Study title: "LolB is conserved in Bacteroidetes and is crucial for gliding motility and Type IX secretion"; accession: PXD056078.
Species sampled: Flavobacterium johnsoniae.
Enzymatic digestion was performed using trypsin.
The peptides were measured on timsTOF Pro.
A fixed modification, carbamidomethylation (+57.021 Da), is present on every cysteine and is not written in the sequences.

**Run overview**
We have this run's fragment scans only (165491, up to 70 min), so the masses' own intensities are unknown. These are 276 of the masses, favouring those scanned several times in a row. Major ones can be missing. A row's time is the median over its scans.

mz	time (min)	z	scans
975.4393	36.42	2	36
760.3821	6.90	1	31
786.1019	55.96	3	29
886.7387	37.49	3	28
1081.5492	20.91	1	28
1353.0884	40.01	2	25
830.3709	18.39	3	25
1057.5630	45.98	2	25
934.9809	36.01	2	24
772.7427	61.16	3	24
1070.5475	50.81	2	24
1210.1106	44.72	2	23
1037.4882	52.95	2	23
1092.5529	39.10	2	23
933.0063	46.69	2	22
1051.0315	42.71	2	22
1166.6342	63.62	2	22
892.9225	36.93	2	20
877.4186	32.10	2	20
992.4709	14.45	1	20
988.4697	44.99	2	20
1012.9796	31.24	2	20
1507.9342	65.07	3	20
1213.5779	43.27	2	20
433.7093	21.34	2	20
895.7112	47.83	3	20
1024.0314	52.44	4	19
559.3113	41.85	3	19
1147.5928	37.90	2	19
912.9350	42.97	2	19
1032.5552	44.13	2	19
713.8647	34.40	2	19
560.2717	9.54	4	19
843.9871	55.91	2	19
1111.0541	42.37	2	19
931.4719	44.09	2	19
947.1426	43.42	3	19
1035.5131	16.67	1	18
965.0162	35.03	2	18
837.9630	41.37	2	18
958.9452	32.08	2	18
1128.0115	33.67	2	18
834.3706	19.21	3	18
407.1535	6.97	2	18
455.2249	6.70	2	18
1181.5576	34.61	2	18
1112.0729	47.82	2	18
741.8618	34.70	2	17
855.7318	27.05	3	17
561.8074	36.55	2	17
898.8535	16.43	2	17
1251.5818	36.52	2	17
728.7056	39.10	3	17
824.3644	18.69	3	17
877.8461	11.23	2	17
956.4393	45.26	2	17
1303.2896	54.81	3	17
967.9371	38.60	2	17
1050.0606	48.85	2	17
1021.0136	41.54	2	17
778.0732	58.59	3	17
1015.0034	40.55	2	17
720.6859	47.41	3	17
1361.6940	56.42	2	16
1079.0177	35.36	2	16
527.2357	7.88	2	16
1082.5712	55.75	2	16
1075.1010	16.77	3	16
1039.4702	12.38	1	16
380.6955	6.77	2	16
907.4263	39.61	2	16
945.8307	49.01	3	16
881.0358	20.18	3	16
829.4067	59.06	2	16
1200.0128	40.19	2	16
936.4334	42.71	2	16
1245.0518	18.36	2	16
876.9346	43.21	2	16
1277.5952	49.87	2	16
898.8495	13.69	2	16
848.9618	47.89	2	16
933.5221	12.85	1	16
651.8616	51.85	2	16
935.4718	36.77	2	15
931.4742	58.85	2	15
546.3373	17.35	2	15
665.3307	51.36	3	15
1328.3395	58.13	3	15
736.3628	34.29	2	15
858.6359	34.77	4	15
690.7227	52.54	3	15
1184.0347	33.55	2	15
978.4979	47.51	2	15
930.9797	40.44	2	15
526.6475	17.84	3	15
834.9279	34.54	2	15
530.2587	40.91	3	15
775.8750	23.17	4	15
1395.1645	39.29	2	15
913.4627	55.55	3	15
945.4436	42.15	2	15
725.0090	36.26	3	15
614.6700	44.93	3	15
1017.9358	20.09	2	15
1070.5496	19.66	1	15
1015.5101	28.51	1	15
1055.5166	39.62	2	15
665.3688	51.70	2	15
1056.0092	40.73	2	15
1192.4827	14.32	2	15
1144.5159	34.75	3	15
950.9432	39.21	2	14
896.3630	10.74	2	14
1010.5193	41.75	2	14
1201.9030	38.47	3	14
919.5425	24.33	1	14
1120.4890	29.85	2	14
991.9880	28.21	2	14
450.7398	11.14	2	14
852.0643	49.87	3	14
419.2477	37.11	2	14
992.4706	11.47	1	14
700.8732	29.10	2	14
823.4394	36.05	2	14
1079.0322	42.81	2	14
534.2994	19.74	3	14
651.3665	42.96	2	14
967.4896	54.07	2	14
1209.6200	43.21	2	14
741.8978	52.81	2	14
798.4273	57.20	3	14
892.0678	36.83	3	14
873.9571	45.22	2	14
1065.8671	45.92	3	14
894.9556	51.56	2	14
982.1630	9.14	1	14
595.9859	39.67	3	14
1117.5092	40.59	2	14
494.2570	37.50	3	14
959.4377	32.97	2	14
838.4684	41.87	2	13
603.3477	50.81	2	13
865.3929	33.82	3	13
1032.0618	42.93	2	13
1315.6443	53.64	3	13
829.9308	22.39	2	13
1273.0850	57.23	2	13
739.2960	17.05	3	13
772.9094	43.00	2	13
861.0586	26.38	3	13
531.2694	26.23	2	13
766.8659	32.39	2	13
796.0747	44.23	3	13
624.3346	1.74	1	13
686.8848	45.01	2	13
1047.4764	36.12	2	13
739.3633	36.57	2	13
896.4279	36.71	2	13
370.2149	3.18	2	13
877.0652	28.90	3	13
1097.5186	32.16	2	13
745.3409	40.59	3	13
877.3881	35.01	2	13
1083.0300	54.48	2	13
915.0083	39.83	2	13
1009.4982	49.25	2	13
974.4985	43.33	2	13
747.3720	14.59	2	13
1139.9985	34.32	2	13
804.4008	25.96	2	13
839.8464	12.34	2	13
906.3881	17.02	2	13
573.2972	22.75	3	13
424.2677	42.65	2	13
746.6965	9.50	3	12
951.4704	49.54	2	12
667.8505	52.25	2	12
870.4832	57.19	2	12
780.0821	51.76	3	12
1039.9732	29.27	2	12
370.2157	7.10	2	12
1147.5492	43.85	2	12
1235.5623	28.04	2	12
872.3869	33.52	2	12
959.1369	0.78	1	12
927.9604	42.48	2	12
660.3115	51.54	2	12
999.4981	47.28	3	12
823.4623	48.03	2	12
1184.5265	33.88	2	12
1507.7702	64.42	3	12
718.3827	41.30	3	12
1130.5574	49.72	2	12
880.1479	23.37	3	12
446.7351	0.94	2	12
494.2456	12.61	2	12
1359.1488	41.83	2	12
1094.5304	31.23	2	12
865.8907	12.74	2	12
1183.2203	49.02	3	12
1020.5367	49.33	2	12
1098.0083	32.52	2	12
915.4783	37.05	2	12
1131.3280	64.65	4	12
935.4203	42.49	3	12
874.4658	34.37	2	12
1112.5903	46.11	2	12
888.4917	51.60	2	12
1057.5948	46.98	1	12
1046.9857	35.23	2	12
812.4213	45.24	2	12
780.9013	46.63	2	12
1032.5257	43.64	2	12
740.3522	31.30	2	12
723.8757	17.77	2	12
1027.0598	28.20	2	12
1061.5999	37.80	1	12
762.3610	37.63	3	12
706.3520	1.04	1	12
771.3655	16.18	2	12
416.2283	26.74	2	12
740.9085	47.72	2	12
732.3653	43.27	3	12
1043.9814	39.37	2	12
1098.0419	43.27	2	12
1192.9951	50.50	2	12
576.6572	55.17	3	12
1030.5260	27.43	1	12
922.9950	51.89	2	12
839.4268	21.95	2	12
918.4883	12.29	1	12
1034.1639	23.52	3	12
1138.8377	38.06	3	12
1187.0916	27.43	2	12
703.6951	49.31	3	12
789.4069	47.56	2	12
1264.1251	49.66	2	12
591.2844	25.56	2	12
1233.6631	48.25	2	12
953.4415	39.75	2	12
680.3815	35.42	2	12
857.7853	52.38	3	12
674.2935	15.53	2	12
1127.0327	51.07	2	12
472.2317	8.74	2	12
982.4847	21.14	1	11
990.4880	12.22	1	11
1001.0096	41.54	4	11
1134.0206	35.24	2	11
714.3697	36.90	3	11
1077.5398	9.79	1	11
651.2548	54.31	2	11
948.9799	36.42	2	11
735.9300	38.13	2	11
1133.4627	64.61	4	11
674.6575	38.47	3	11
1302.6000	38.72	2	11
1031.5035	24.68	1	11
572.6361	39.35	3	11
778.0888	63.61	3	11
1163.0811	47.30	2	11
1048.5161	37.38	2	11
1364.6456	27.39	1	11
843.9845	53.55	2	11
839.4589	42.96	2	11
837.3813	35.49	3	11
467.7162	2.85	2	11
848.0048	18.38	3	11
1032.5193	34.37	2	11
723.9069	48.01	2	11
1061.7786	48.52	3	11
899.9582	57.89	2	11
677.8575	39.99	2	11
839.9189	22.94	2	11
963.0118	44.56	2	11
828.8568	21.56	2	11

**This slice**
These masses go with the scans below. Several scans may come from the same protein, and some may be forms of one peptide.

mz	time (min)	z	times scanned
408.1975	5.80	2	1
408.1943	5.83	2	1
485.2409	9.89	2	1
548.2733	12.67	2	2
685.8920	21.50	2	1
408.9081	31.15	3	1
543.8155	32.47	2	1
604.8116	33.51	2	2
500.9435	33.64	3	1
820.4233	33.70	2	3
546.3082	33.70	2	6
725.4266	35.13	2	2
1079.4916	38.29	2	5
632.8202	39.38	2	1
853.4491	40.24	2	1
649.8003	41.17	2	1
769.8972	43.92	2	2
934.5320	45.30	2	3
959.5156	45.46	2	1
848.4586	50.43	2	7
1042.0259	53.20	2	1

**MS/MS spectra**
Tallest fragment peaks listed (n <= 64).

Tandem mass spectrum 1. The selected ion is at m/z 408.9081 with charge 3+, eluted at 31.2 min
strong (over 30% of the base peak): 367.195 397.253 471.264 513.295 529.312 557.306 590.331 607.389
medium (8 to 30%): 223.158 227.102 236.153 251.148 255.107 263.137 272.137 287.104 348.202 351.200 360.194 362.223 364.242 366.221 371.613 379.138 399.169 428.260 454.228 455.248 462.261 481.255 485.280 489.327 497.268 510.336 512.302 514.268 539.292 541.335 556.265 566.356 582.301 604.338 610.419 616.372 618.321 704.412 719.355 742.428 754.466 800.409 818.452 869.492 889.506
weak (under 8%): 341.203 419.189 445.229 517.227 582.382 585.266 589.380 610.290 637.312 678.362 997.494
Fragment assignments: y3 at 397.253, y4 at 510.336, y5 at 607.389, y7 at 869.492, b5 at 618.321, b4-NH3 at 454.228
Call: NLKDFPIHIK - very strong, 99%
Protein: Alanine racemase (SAMN05444388_101628, A0A1M5GZ36)

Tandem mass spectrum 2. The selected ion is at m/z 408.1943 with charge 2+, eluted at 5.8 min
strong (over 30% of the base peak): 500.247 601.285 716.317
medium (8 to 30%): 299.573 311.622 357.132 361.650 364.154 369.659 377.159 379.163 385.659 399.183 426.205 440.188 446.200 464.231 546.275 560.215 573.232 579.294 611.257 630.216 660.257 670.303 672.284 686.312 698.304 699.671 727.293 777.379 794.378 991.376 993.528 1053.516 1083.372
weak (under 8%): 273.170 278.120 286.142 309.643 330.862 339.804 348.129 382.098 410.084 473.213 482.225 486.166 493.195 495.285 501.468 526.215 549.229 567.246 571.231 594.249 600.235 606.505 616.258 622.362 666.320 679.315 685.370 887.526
Fragment assignments: y4 at 500.247, y5 at 601.285, y6 at 716.317, y6-H2O at 698.304, precursor-H2O 2+ at 399.183
Call: VDTGMHR - very strong, 98%
Protein: Alanine racemase (SAMN05444388_101628, A0A1M5GZ36)

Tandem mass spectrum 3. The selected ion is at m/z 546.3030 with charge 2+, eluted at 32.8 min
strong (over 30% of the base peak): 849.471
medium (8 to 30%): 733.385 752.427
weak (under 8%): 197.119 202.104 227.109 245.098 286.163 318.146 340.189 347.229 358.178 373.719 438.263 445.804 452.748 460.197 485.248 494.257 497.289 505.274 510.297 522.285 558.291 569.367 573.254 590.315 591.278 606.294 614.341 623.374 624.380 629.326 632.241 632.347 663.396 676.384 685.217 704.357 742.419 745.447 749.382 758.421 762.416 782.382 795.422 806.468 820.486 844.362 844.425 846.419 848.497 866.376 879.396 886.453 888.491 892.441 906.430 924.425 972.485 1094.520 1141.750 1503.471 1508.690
Fragment assignments: y3 at 347.229, y4 at 510.297, y5 at 623.374, y6 at 752.427, y7 at 849.471, b3 at 340.189
Call: LEPEIYSIK - very strong, 99%
Protein: Alanine racemase (SAMN05444388_101628, A0A1M5GZ36)

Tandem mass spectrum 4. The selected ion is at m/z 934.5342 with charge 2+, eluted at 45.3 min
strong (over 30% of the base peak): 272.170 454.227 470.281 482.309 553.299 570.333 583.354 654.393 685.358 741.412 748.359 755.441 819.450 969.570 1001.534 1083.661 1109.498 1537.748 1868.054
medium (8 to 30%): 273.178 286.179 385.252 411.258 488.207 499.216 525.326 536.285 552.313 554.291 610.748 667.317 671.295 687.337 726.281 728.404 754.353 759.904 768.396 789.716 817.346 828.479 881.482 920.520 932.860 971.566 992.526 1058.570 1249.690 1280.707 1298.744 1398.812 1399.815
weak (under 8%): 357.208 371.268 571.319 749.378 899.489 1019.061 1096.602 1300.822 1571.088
Fragment assignments: y2 at 272.170, y3 at 385.252, y4 at 482.309, y5 at 583.354, y6 at 654.393, y7 at 755.441, y9 at 969.570, y12 at 1298.744, b3 at 286.179, b4 at 357.208, b6 at 570.333, b7 at 685.358, b9 at 899.489, y12-H2O at 1280.707, b5-NH3 at 454.227, b6-H2O at 552.313, b6-NH3 at 553.299, b8-H2O at 768.396, b9-H2O at 881.482, b11-NH3 at 1096.602, precursor at 1868.054
Call: TIAANVDTLTLTATPIPR - very strong, 99%
Protein: Transcription-repair-coupling factor (mfd, A5FKM8)

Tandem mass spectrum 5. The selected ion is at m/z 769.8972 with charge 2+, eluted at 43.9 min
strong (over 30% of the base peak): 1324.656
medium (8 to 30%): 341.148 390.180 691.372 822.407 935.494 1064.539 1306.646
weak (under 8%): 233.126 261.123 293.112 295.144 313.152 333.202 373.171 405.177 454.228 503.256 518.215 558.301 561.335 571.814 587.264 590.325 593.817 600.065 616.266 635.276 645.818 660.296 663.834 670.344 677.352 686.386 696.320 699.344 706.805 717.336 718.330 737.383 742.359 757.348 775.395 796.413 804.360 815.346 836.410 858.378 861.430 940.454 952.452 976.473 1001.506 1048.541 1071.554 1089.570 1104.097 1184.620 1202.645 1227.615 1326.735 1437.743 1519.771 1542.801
Fragment assignments: y5 at 590.325, y6 at 691.372, y7 at 822.407, y8 at 935.494, y9 at 1064.539, y10 at 1227.615, y11 at 1324.656, y12 at 1437.743, y11-H2O at 1306.646, PY-CO internal at 233.126, PY internal at 261.123, YE internal at 293.112
Call: TIPYEIMTSISQR - very strong, 99%
Protein: Alanine racemase (SAMN05444388_101628, A0A1M5GZ36)

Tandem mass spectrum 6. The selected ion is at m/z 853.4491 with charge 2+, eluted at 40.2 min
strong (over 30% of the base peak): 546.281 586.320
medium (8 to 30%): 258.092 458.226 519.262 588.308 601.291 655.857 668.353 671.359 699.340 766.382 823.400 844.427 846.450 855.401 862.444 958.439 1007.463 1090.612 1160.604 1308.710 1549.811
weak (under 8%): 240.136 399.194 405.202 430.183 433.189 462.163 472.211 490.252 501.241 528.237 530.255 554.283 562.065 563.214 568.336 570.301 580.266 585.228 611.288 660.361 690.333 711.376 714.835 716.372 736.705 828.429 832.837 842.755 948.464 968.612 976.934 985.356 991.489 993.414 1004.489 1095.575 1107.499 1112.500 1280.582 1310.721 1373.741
Fragment assignments: y5 at 586.320, y12 2+ at 711.376, y13 at 1549.811, b4 at 399.194, b7 at 716.372, b8 at 844.427, b7-NH3 at 699.340
Call: GVQNFAVQYIPENVK - strong, 90%
Protein: Alanine racemase (SAMN05444388_101628, A0A1M5GZ36)

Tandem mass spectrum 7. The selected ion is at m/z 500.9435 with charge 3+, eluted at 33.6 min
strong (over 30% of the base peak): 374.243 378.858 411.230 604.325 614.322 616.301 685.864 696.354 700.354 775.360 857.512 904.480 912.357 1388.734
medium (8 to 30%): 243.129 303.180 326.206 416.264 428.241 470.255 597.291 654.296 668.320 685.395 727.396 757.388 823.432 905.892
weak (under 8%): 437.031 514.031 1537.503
Fragment assignments: y2 at 303.180, y3 at 416.264, y5 at 604.325, b4 at 470.255, b6 at 727.396, y7-NH3 at 757.388, y12-NH3 2+ at 685.864
Call: IENIKEVAGMIQR - strong, 90%
Protein: Transcription-repair-coupling factor (mfd, A5FKM8)

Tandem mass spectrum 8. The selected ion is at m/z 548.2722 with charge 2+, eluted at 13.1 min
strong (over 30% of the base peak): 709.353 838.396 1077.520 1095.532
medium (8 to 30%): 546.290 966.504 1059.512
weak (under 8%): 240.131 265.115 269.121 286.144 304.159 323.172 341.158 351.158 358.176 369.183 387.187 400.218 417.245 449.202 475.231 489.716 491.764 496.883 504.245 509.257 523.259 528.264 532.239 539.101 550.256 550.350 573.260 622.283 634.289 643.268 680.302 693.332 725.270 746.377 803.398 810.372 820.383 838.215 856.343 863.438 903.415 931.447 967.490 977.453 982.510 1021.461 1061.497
Fragment assignments: y2 at 304.159, y3 at 417.245, y4 at 546.290, y5 at 709.353, b4 at 387.187, b5 at 550.256, y3-NH3 at 400.218, b4-H2O at 369.183, b5-H2O at 532.239, b8-H2O at 903.415, precursor at 1095.532
Call: DAISYEIQ[Deamidated]R - very strong, 98%
Protein: Transcription-repair-coupling factor (mfd, A5FKM8)

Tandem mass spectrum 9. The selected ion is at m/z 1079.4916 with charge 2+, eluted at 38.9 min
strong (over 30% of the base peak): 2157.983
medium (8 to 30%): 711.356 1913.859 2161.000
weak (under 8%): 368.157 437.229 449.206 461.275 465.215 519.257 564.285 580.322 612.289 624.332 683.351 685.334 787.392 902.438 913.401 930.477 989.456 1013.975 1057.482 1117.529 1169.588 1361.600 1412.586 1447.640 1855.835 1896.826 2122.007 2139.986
Fragment assignments: y4 at 461.275, y5 at 624.332, y6 at 787.392, y7 at 902.438, y8 at 989.456, y9 at 1117.529, y12 at 1447.640, y16 at 1913.859, y17 2+ at 1013.975, b4 at 465.215, b5 at 612.289, b6 at 711.356, b8 at 913.401, y16-NH3 at 1896.826, precursor at 2157.983, FVSD internal at 449.206
Call: MIGYFVSDQQSDYYQSVK - very strong, 99%
Protein: Transcription-repair-coupling factor (mfd, A5FKM8)

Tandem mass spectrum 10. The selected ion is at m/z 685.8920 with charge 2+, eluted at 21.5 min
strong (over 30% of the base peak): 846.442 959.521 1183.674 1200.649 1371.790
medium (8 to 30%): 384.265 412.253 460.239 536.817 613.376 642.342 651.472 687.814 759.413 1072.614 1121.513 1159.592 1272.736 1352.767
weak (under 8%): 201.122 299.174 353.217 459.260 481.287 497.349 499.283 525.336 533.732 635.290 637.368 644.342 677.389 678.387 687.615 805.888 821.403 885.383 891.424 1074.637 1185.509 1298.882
Fragment assignments: y6 at 759.413, y7 at 846.442, y8 at 959.521, y9 at 1072.614, y9 2+ at 536.817, y10 at 1200.649, b3 at 299.174, b4 at 412.253, b5 at 525.336, precursor-NH3 2+ at 677.389, IS internal at 201.122
Call: VAQLISDNKINR - strong, 90%
Protein: Alanine racemase (SAMN05444388_101628, A0A1M5GZ36)

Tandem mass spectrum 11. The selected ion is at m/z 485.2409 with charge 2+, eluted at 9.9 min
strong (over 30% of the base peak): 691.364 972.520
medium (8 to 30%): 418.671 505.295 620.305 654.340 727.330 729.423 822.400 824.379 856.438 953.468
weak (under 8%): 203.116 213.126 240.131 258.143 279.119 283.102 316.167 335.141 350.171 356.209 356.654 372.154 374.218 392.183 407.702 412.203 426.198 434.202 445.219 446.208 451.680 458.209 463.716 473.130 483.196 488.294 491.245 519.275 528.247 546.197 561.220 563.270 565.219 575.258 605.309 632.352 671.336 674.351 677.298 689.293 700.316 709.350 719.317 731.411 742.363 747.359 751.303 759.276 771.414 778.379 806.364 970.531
Fragment assignments: y4 at 505.295, y6 at 691.364, y7 at 822.400, b2 at 279.119, b5-H2O at 575.258, MADK internal at 446.208
Call: FMADKETK - strong, 90%
Protein: Alanine racemase (SAMN05444388_101628, A0A1M5GZ36)

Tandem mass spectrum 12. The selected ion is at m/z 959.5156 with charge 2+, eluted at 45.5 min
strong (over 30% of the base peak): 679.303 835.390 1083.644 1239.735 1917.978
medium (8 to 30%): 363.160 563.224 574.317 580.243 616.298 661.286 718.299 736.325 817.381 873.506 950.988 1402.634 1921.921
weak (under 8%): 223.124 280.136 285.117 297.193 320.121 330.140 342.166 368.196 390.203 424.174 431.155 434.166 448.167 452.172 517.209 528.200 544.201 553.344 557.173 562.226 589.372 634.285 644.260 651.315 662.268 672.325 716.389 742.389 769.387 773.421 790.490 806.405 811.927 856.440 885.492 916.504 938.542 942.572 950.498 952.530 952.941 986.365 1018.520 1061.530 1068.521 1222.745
Fragment assignments: y3 at 390.203, y5 at 574.317, y8 at 873.506, y10 at 1083.644, y12 at 1239.735, b4 at 452.172, b5 at 580.243, b6 at 679.303, b7 at 736.325, b8 at 835.390, b4-H2O at 434.166, b5-H2O at 562.226, b6-H2O at 661.286, b6-NH3 at 662.268, b8-H2O at 817.381, precursor-H2O 2+ at 950.498, precursor-NH3 2+ at 950.988, NSQ internal at 330.140
Call: SYNSQVGVPLSVIAINEK - strong, 90%
Protein: Alanine racemase (SAMN05444388_101628, A0A1M5GZ36)

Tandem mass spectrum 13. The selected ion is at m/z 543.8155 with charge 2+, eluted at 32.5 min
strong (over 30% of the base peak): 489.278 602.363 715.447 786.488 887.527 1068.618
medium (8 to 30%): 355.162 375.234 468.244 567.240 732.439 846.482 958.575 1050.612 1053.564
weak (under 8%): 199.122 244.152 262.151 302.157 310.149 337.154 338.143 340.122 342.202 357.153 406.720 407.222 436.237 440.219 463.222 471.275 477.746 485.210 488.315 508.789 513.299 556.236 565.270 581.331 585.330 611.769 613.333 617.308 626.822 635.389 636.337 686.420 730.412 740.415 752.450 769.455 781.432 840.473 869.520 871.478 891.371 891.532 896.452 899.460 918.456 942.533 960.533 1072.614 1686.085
Fragment assignments: y3 at 375.234, y4 at 489.278, y5 at 602.363, y6 at 715.447, y7 at 786.488, y8 at 887.527, y9 at 958.575, y4-H2O at 471.275, y5-NH3 at 585.330, y7-NH3 at 769.455, y8-H2O at 869.520, b4-NH3 at 355.162, b5-NH3 at 468.244, b6-NH3 at 581.331, b8-H2O at 781.432
Call: QATALLNSIR - very strong, 99%
Protein: Transcription-repair-coupling factor (mfd, A5FKM8)
Probably co-isolated: QNNPFLISR, 2+, precursor 544.80. Ions: y2 at 262.151, b3 at 357.153, y5 at 635.389, y6 at 732.439, y7 at 846.482, y8 at 960.533

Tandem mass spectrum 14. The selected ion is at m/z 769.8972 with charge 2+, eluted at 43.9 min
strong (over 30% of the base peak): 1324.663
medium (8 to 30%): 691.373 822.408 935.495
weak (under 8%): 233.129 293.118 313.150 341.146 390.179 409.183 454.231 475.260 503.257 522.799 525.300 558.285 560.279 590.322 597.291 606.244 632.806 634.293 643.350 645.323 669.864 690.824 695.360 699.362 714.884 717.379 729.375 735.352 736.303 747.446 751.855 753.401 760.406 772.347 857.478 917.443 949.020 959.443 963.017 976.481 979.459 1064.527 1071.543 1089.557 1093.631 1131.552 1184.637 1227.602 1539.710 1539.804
Same precursor as scan 5 and at about the same time. Shared peaks include that scan's y5, y6, y7, y8, y9, y10 and y11.
Fragment assignments: y5 at 590.322, y6 at 691.373, y7 at 822.408, y8 at 935.495, y9 at 1064.527, y10 at 1227.602, y11 at 1324.663, b4 at 475.260, b6 at 717.379, b6-H2O at 699.362, PYEIM internal at 634.293
Call: TIPYEIMTSISQR - very strong, 99%
Protein: Alanine racemase (SAMN05444388_101628, A0A1M5GZ36)

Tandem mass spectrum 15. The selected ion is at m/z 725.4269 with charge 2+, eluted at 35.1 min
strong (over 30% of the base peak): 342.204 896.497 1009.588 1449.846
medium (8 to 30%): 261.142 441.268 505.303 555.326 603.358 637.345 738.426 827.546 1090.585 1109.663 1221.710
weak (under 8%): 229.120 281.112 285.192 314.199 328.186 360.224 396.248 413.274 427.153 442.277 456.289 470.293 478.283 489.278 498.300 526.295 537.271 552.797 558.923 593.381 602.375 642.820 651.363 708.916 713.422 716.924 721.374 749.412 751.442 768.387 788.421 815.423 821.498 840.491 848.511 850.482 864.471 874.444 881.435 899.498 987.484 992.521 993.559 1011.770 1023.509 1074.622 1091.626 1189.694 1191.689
Fragment assignments: y3 at 360.224, y6 at 738.426, y8 at 896.497, y9 at 1009.588, y9 2+ at 505.303, y11 at 1221.710, b2 at 229.120, b3 at 342.204, b4 at 441.268, b9 2+ at 489.278, b11 at 1189.694, y4-NH3 at 456.289, y10-NH3 at 1091.626, y11-H2O 2+ at 602.375, a4 at 413.274, precursor-NH3 2+ at 716.924, precursor at 1449.846, DIV internal at 328.186
Call: LDIVIGTHQLVNK - very strong, 99%
Protein: Transcription-repair-coupling factor (mfd, A5FKM8)

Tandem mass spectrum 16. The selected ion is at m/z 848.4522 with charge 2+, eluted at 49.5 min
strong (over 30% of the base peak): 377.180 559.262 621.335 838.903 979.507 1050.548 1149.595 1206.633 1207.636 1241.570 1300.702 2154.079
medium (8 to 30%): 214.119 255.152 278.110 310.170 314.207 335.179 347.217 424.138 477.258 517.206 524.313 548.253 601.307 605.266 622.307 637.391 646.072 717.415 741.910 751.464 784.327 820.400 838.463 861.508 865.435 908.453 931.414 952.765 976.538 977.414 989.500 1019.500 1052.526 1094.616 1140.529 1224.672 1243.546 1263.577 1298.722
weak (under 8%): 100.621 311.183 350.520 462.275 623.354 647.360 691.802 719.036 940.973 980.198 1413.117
Fragment assignments: y9 at 979.507, y10 at 1050.548, y11 at 1149.595, y12 at 1206.633, y14 2+ at 741.910, b2 at 214.119, b3 at 377.180, ISL internal at 314.207, y12 isotope at 1207.636
Call: VNYLGVAFADEGISLK - strong, 90%
Protein: Alanine racemase (SAMN05444388_101628, A0A1M5GZ36)

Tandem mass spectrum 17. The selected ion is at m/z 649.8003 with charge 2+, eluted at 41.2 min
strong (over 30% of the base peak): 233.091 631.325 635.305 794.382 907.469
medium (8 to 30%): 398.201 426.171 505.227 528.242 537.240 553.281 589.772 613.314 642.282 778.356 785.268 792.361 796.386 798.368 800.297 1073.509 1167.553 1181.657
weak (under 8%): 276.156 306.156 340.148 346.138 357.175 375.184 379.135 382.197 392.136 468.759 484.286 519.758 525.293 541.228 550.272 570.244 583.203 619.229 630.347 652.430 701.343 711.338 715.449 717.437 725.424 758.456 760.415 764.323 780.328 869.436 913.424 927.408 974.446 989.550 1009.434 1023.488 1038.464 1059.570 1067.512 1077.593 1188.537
Fragment assignments: y2 at 306.156, y5 at 631.325, y6 at 794.382, y7 at 907.469, y8 2+ at 519.758, y9 at 1167.553, b3 at 392.136, y5-H2O at 613.314, a2 at 233.091, EMLY internal at 537.240
Call: MEMLYPVEMR - very strong, 99%
Protein: Alanine racemase (SAMN05444388_101628, A0A1M5GZ36)

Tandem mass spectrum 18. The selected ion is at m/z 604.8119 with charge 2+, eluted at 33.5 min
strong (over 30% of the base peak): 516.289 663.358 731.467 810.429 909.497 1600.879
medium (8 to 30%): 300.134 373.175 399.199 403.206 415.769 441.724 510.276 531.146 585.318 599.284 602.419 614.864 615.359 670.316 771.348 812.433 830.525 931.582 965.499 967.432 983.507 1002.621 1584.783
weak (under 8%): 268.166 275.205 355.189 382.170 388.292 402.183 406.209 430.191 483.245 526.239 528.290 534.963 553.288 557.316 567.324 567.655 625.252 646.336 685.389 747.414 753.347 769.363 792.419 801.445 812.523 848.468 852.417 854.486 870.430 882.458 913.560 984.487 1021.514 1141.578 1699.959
Fragment assignments: y3 at 403.206, y4 at 516.289, y5 at 663.358, y6 at 810.429, y7 at 909.497, b3 at 300.134, b4 at 399.199, y5-NH3 at 646.336, b4-NH3 at 382.170
Call: NGQVFFINNR - very strong, 99%
Protein: Transcription-repair-coupling factor (mfd, A5FKM8)
Probably co-isolated: IVKEDPEATVETIIKK, 3+, precursor 605.02. Ions: y3 at 388.292, y6 at 731.467, b8 at 882.458, y8 at 931.582, b9 at 983.507, y9 at 1002.621, y14 at 1600.879, y15 at 1699.959

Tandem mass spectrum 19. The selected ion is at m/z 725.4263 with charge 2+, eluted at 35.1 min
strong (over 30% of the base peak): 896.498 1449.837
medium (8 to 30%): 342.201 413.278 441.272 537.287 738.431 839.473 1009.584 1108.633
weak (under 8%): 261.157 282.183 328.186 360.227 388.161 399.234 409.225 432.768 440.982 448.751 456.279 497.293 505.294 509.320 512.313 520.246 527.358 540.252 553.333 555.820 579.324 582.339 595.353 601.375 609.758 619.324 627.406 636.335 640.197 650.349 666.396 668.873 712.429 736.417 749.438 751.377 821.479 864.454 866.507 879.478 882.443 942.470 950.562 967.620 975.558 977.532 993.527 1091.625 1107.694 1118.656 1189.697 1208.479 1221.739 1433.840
Same precursor as scan 15 and at about the same time. Shared peaks include scan 15's b3, b4, b11, y3, y6, y8, y9 and y9 2+.
Fragment assignments: y2 at 261.157, y3 at 360.227, y5 at 601.375, y6 at 738.431, y7 at 839.473, y8 at 896.498, y8 2+ at 448.751, y9 at 1009.584, y9 2+ at 505.294, y10 at 1108.633, y11 at 1221.739, y12 2+ at 668.873, b3 at 342.201, b4 at 441.272, b7 at 712.429, b9 at 977.532, b11 at 1189.697, b11 2+ at 595.353, y4-NH3 at 456.279, y7-H2O at 821.479, y8-NH3 at 879.478, y10-NH3 at 1091.625, a4 at 413.278, DIV internal at 328.186
Call: LDIVIGTHQLVNK - very strong, 99%
Protein: Transcription-repair-coupling factor (mfd, A5FKM8)

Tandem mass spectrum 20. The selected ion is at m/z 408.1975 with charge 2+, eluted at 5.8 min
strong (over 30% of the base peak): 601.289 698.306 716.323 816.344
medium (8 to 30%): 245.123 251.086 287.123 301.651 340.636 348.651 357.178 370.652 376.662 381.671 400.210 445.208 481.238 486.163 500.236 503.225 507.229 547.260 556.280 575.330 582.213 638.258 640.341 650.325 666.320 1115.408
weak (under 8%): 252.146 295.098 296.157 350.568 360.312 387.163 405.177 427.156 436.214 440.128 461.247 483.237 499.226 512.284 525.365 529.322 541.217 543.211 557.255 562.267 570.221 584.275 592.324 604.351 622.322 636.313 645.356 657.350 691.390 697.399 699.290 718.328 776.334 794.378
Same precursor as scan 2 and at about the same time. The peaks in common include scan 2's y4, y5 and y6.
Fragment assignments: y4 at 500.236, y5 at 601.289, y6 at 716.323, y6-H2O at 698.306, y6-NH3 at 699.290
Call: VDTGMHR - strong, 90%
Protein: Alanine racemase (SAMN05444388_101628, A0A1M5GZ36)

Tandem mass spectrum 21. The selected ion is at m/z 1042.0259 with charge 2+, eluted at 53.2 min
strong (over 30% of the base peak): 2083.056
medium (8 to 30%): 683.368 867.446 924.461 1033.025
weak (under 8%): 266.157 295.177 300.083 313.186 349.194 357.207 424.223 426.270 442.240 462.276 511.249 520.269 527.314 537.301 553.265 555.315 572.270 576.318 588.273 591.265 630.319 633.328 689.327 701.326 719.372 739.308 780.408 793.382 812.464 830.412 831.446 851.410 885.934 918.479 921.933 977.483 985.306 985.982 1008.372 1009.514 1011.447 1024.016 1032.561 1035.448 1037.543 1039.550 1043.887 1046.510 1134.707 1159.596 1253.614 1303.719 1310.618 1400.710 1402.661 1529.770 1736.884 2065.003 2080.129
Fragment assignments: y3 at 349.194, y4 at 462.276, y5 at 576.318, y7 at 780.408, y8 at 867.446, y9 at 924.461, y10 at 1037.543, y12 at 1253.614, y13 at 1400.710, y16 2+ at 885.934, b3 at 313.186, b4 at 426.270, b5 at 555.315, b6 at 683.368, b9 at 1046.510, b10 at 1159.596, b3-H2O at 295.177, b5-H2O at 537.301, precursor-H2O 2+ at 1033.025, precursor at 2083.056
Call: IQALEQFSELGSGFNIAMK - very strong, 99%
Protein: Transcription-repair-coupling factor (mfd, A5FKM8)

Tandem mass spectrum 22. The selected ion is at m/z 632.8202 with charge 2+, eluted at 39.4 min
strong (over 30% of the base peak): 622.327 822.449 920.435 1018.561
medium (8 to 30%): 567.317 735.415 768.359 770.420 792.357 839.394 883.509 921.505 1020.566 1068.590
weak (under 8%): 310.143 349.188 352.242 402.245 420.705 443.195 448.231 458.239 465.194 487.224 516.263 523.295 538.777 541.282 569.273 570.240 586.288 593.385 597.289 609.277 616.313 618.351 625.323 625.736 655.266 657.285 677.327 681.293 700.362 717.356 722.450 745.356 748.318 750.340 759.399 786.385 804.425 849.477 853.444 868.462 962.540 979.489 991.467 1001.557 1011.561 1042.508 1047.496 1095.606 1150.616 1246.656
Fragment assignments: y3 at 402.245, y5 at 622.327, y6 at 735.415, y7 at 822.449, y8 at 921.505, y9 at 1018.561, b4 at 443.195, y7-H2O at 804.425, y9-NH3 at 1001.557
Call: DMPVSIGYLNR - very strong, 99%
Protein: Transcription-repair-coupling factor (mfd, A5FKM8)

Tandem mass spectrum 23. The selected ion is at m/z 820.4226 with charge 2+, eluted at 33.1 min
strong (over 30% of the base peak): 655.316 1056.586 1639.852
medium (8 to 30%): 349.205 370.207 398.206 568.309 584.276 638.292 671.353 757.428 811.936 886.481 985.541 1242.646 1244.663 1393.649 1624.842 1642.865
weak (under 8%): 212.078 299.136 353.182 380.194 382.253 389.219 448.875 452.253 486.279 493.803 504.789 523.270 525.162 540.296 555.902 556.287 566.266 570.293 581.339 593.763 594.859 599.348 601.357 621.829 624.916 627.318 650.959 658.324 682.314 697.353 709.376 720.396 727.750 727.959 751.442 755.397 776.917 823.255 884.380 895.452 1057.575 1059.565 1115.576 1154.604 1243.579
Fragment assignments: y3 at 349.205, y5 at 599.348, y7 at 757.428, y9 at 985.541, y10 at 1056.586, y11 at 1242.646, y11 2+ at 621.829, y12 2+ at 671.353, y14 2+ at 776.917, b3 at 299.136, b4 at 398.206, b5 at 584.276, b6 at 655.316, b11 at 1154.604, y5-H2O at 581.339, y7-H2O 2+ at 370.207, b4-H2O at 380.194, b5-H2O at 566.266, b6-NH3 at 638.292, a5 at 556.287, precursor at 1639.852
Call: SPNVWAVEGTLHTTK - very strong, 99%
Protein: Hypothetical lipoprotein (Fjoh_2679, A5FGG2)

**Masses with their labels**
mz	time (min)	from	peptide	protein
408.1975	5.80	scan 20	VDTGMHR	Alanine racemase (A0A1M5GZ36)
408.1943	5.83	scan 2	VDTGMHR	Alanine racemase (A0A1M5GZ36)
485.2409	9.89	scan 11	FMADKETK	Alanine racemase (A0A1M5GZ36)
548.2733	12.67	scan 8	DAISYEIQ[Deamidated]R	mfd
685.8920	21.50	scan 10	VAQLISDNKINR	Alanine racemase (A0A1M5GZ36)
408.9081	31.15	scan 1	NLKDFPIHIK	Alanine racemase (A0A1M5GZ36)
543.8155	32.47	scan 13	QATALLNSIR	mfd
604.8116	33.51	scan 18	NGQVFFINNR	mfd
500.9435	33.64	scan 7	IENIKEVAGMIQR	mfd
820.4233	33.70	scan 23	SPNVWAVEGTLHTTK	Hypothetical lipoprotein (A5FGG2)
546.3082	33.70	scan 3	LEPEIYSIK	Alanine racemase (A0A1M5GZ36)
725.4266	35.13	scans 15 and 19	LDIVIGTHQLVNK	mfd
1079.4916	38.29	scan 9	MIGYFVSDQQSDYYQSVK	mfd
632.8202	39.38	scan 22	DMPVSIGYLNR	mfd
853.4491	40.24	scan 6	GVQNFAVQYIPENVK	Alanine racemase (A0A1M5GZ36)
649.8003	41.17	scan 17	MEMLYPVEMR	Alanine racemase (A0A1M5GZ36)
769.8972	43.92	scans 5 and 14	TIPYEIMTSISQR	Alanine racemase (A0A1M5GZ36)
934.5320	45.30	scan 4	TIAANVDTLTLTATPIPR	mfd
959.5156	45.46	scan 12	SYNSQVGVPLSVIAINEK	Alanine racemase (A0A1M5GZ36)
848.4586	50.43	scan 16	VNYLGVAFADEGISLK	Alanine racemase (A0A1M5GZ36)
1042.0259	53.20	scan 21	IQALEQFSELGSGFNIAMK	mfd

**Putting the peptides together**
- Scans 1, 2, 3, 5, 6, 10, 11, 12, 14, 16, 17 and 20: 10 peptides of Alanine racemase (SAMN05444388_101628, A0A1M5GZ36). These scans cover residues 64-78, 140-157, 315-324, 385-396, 512-527, 553-561, 574-590, 722-729 and 803-815 of its 822 residues.
- Scans 4, 7, 8, 9, 13, 15, 18, 19, 21 and 22: 9 peptides of Transcription-repair-coupling factor (mfd, A5FKM8). These scans cover residues 636-646, 665-677, 705-722, 761-792, 891-909, 1025-1034 and 1054-1071 of its 1121 residues.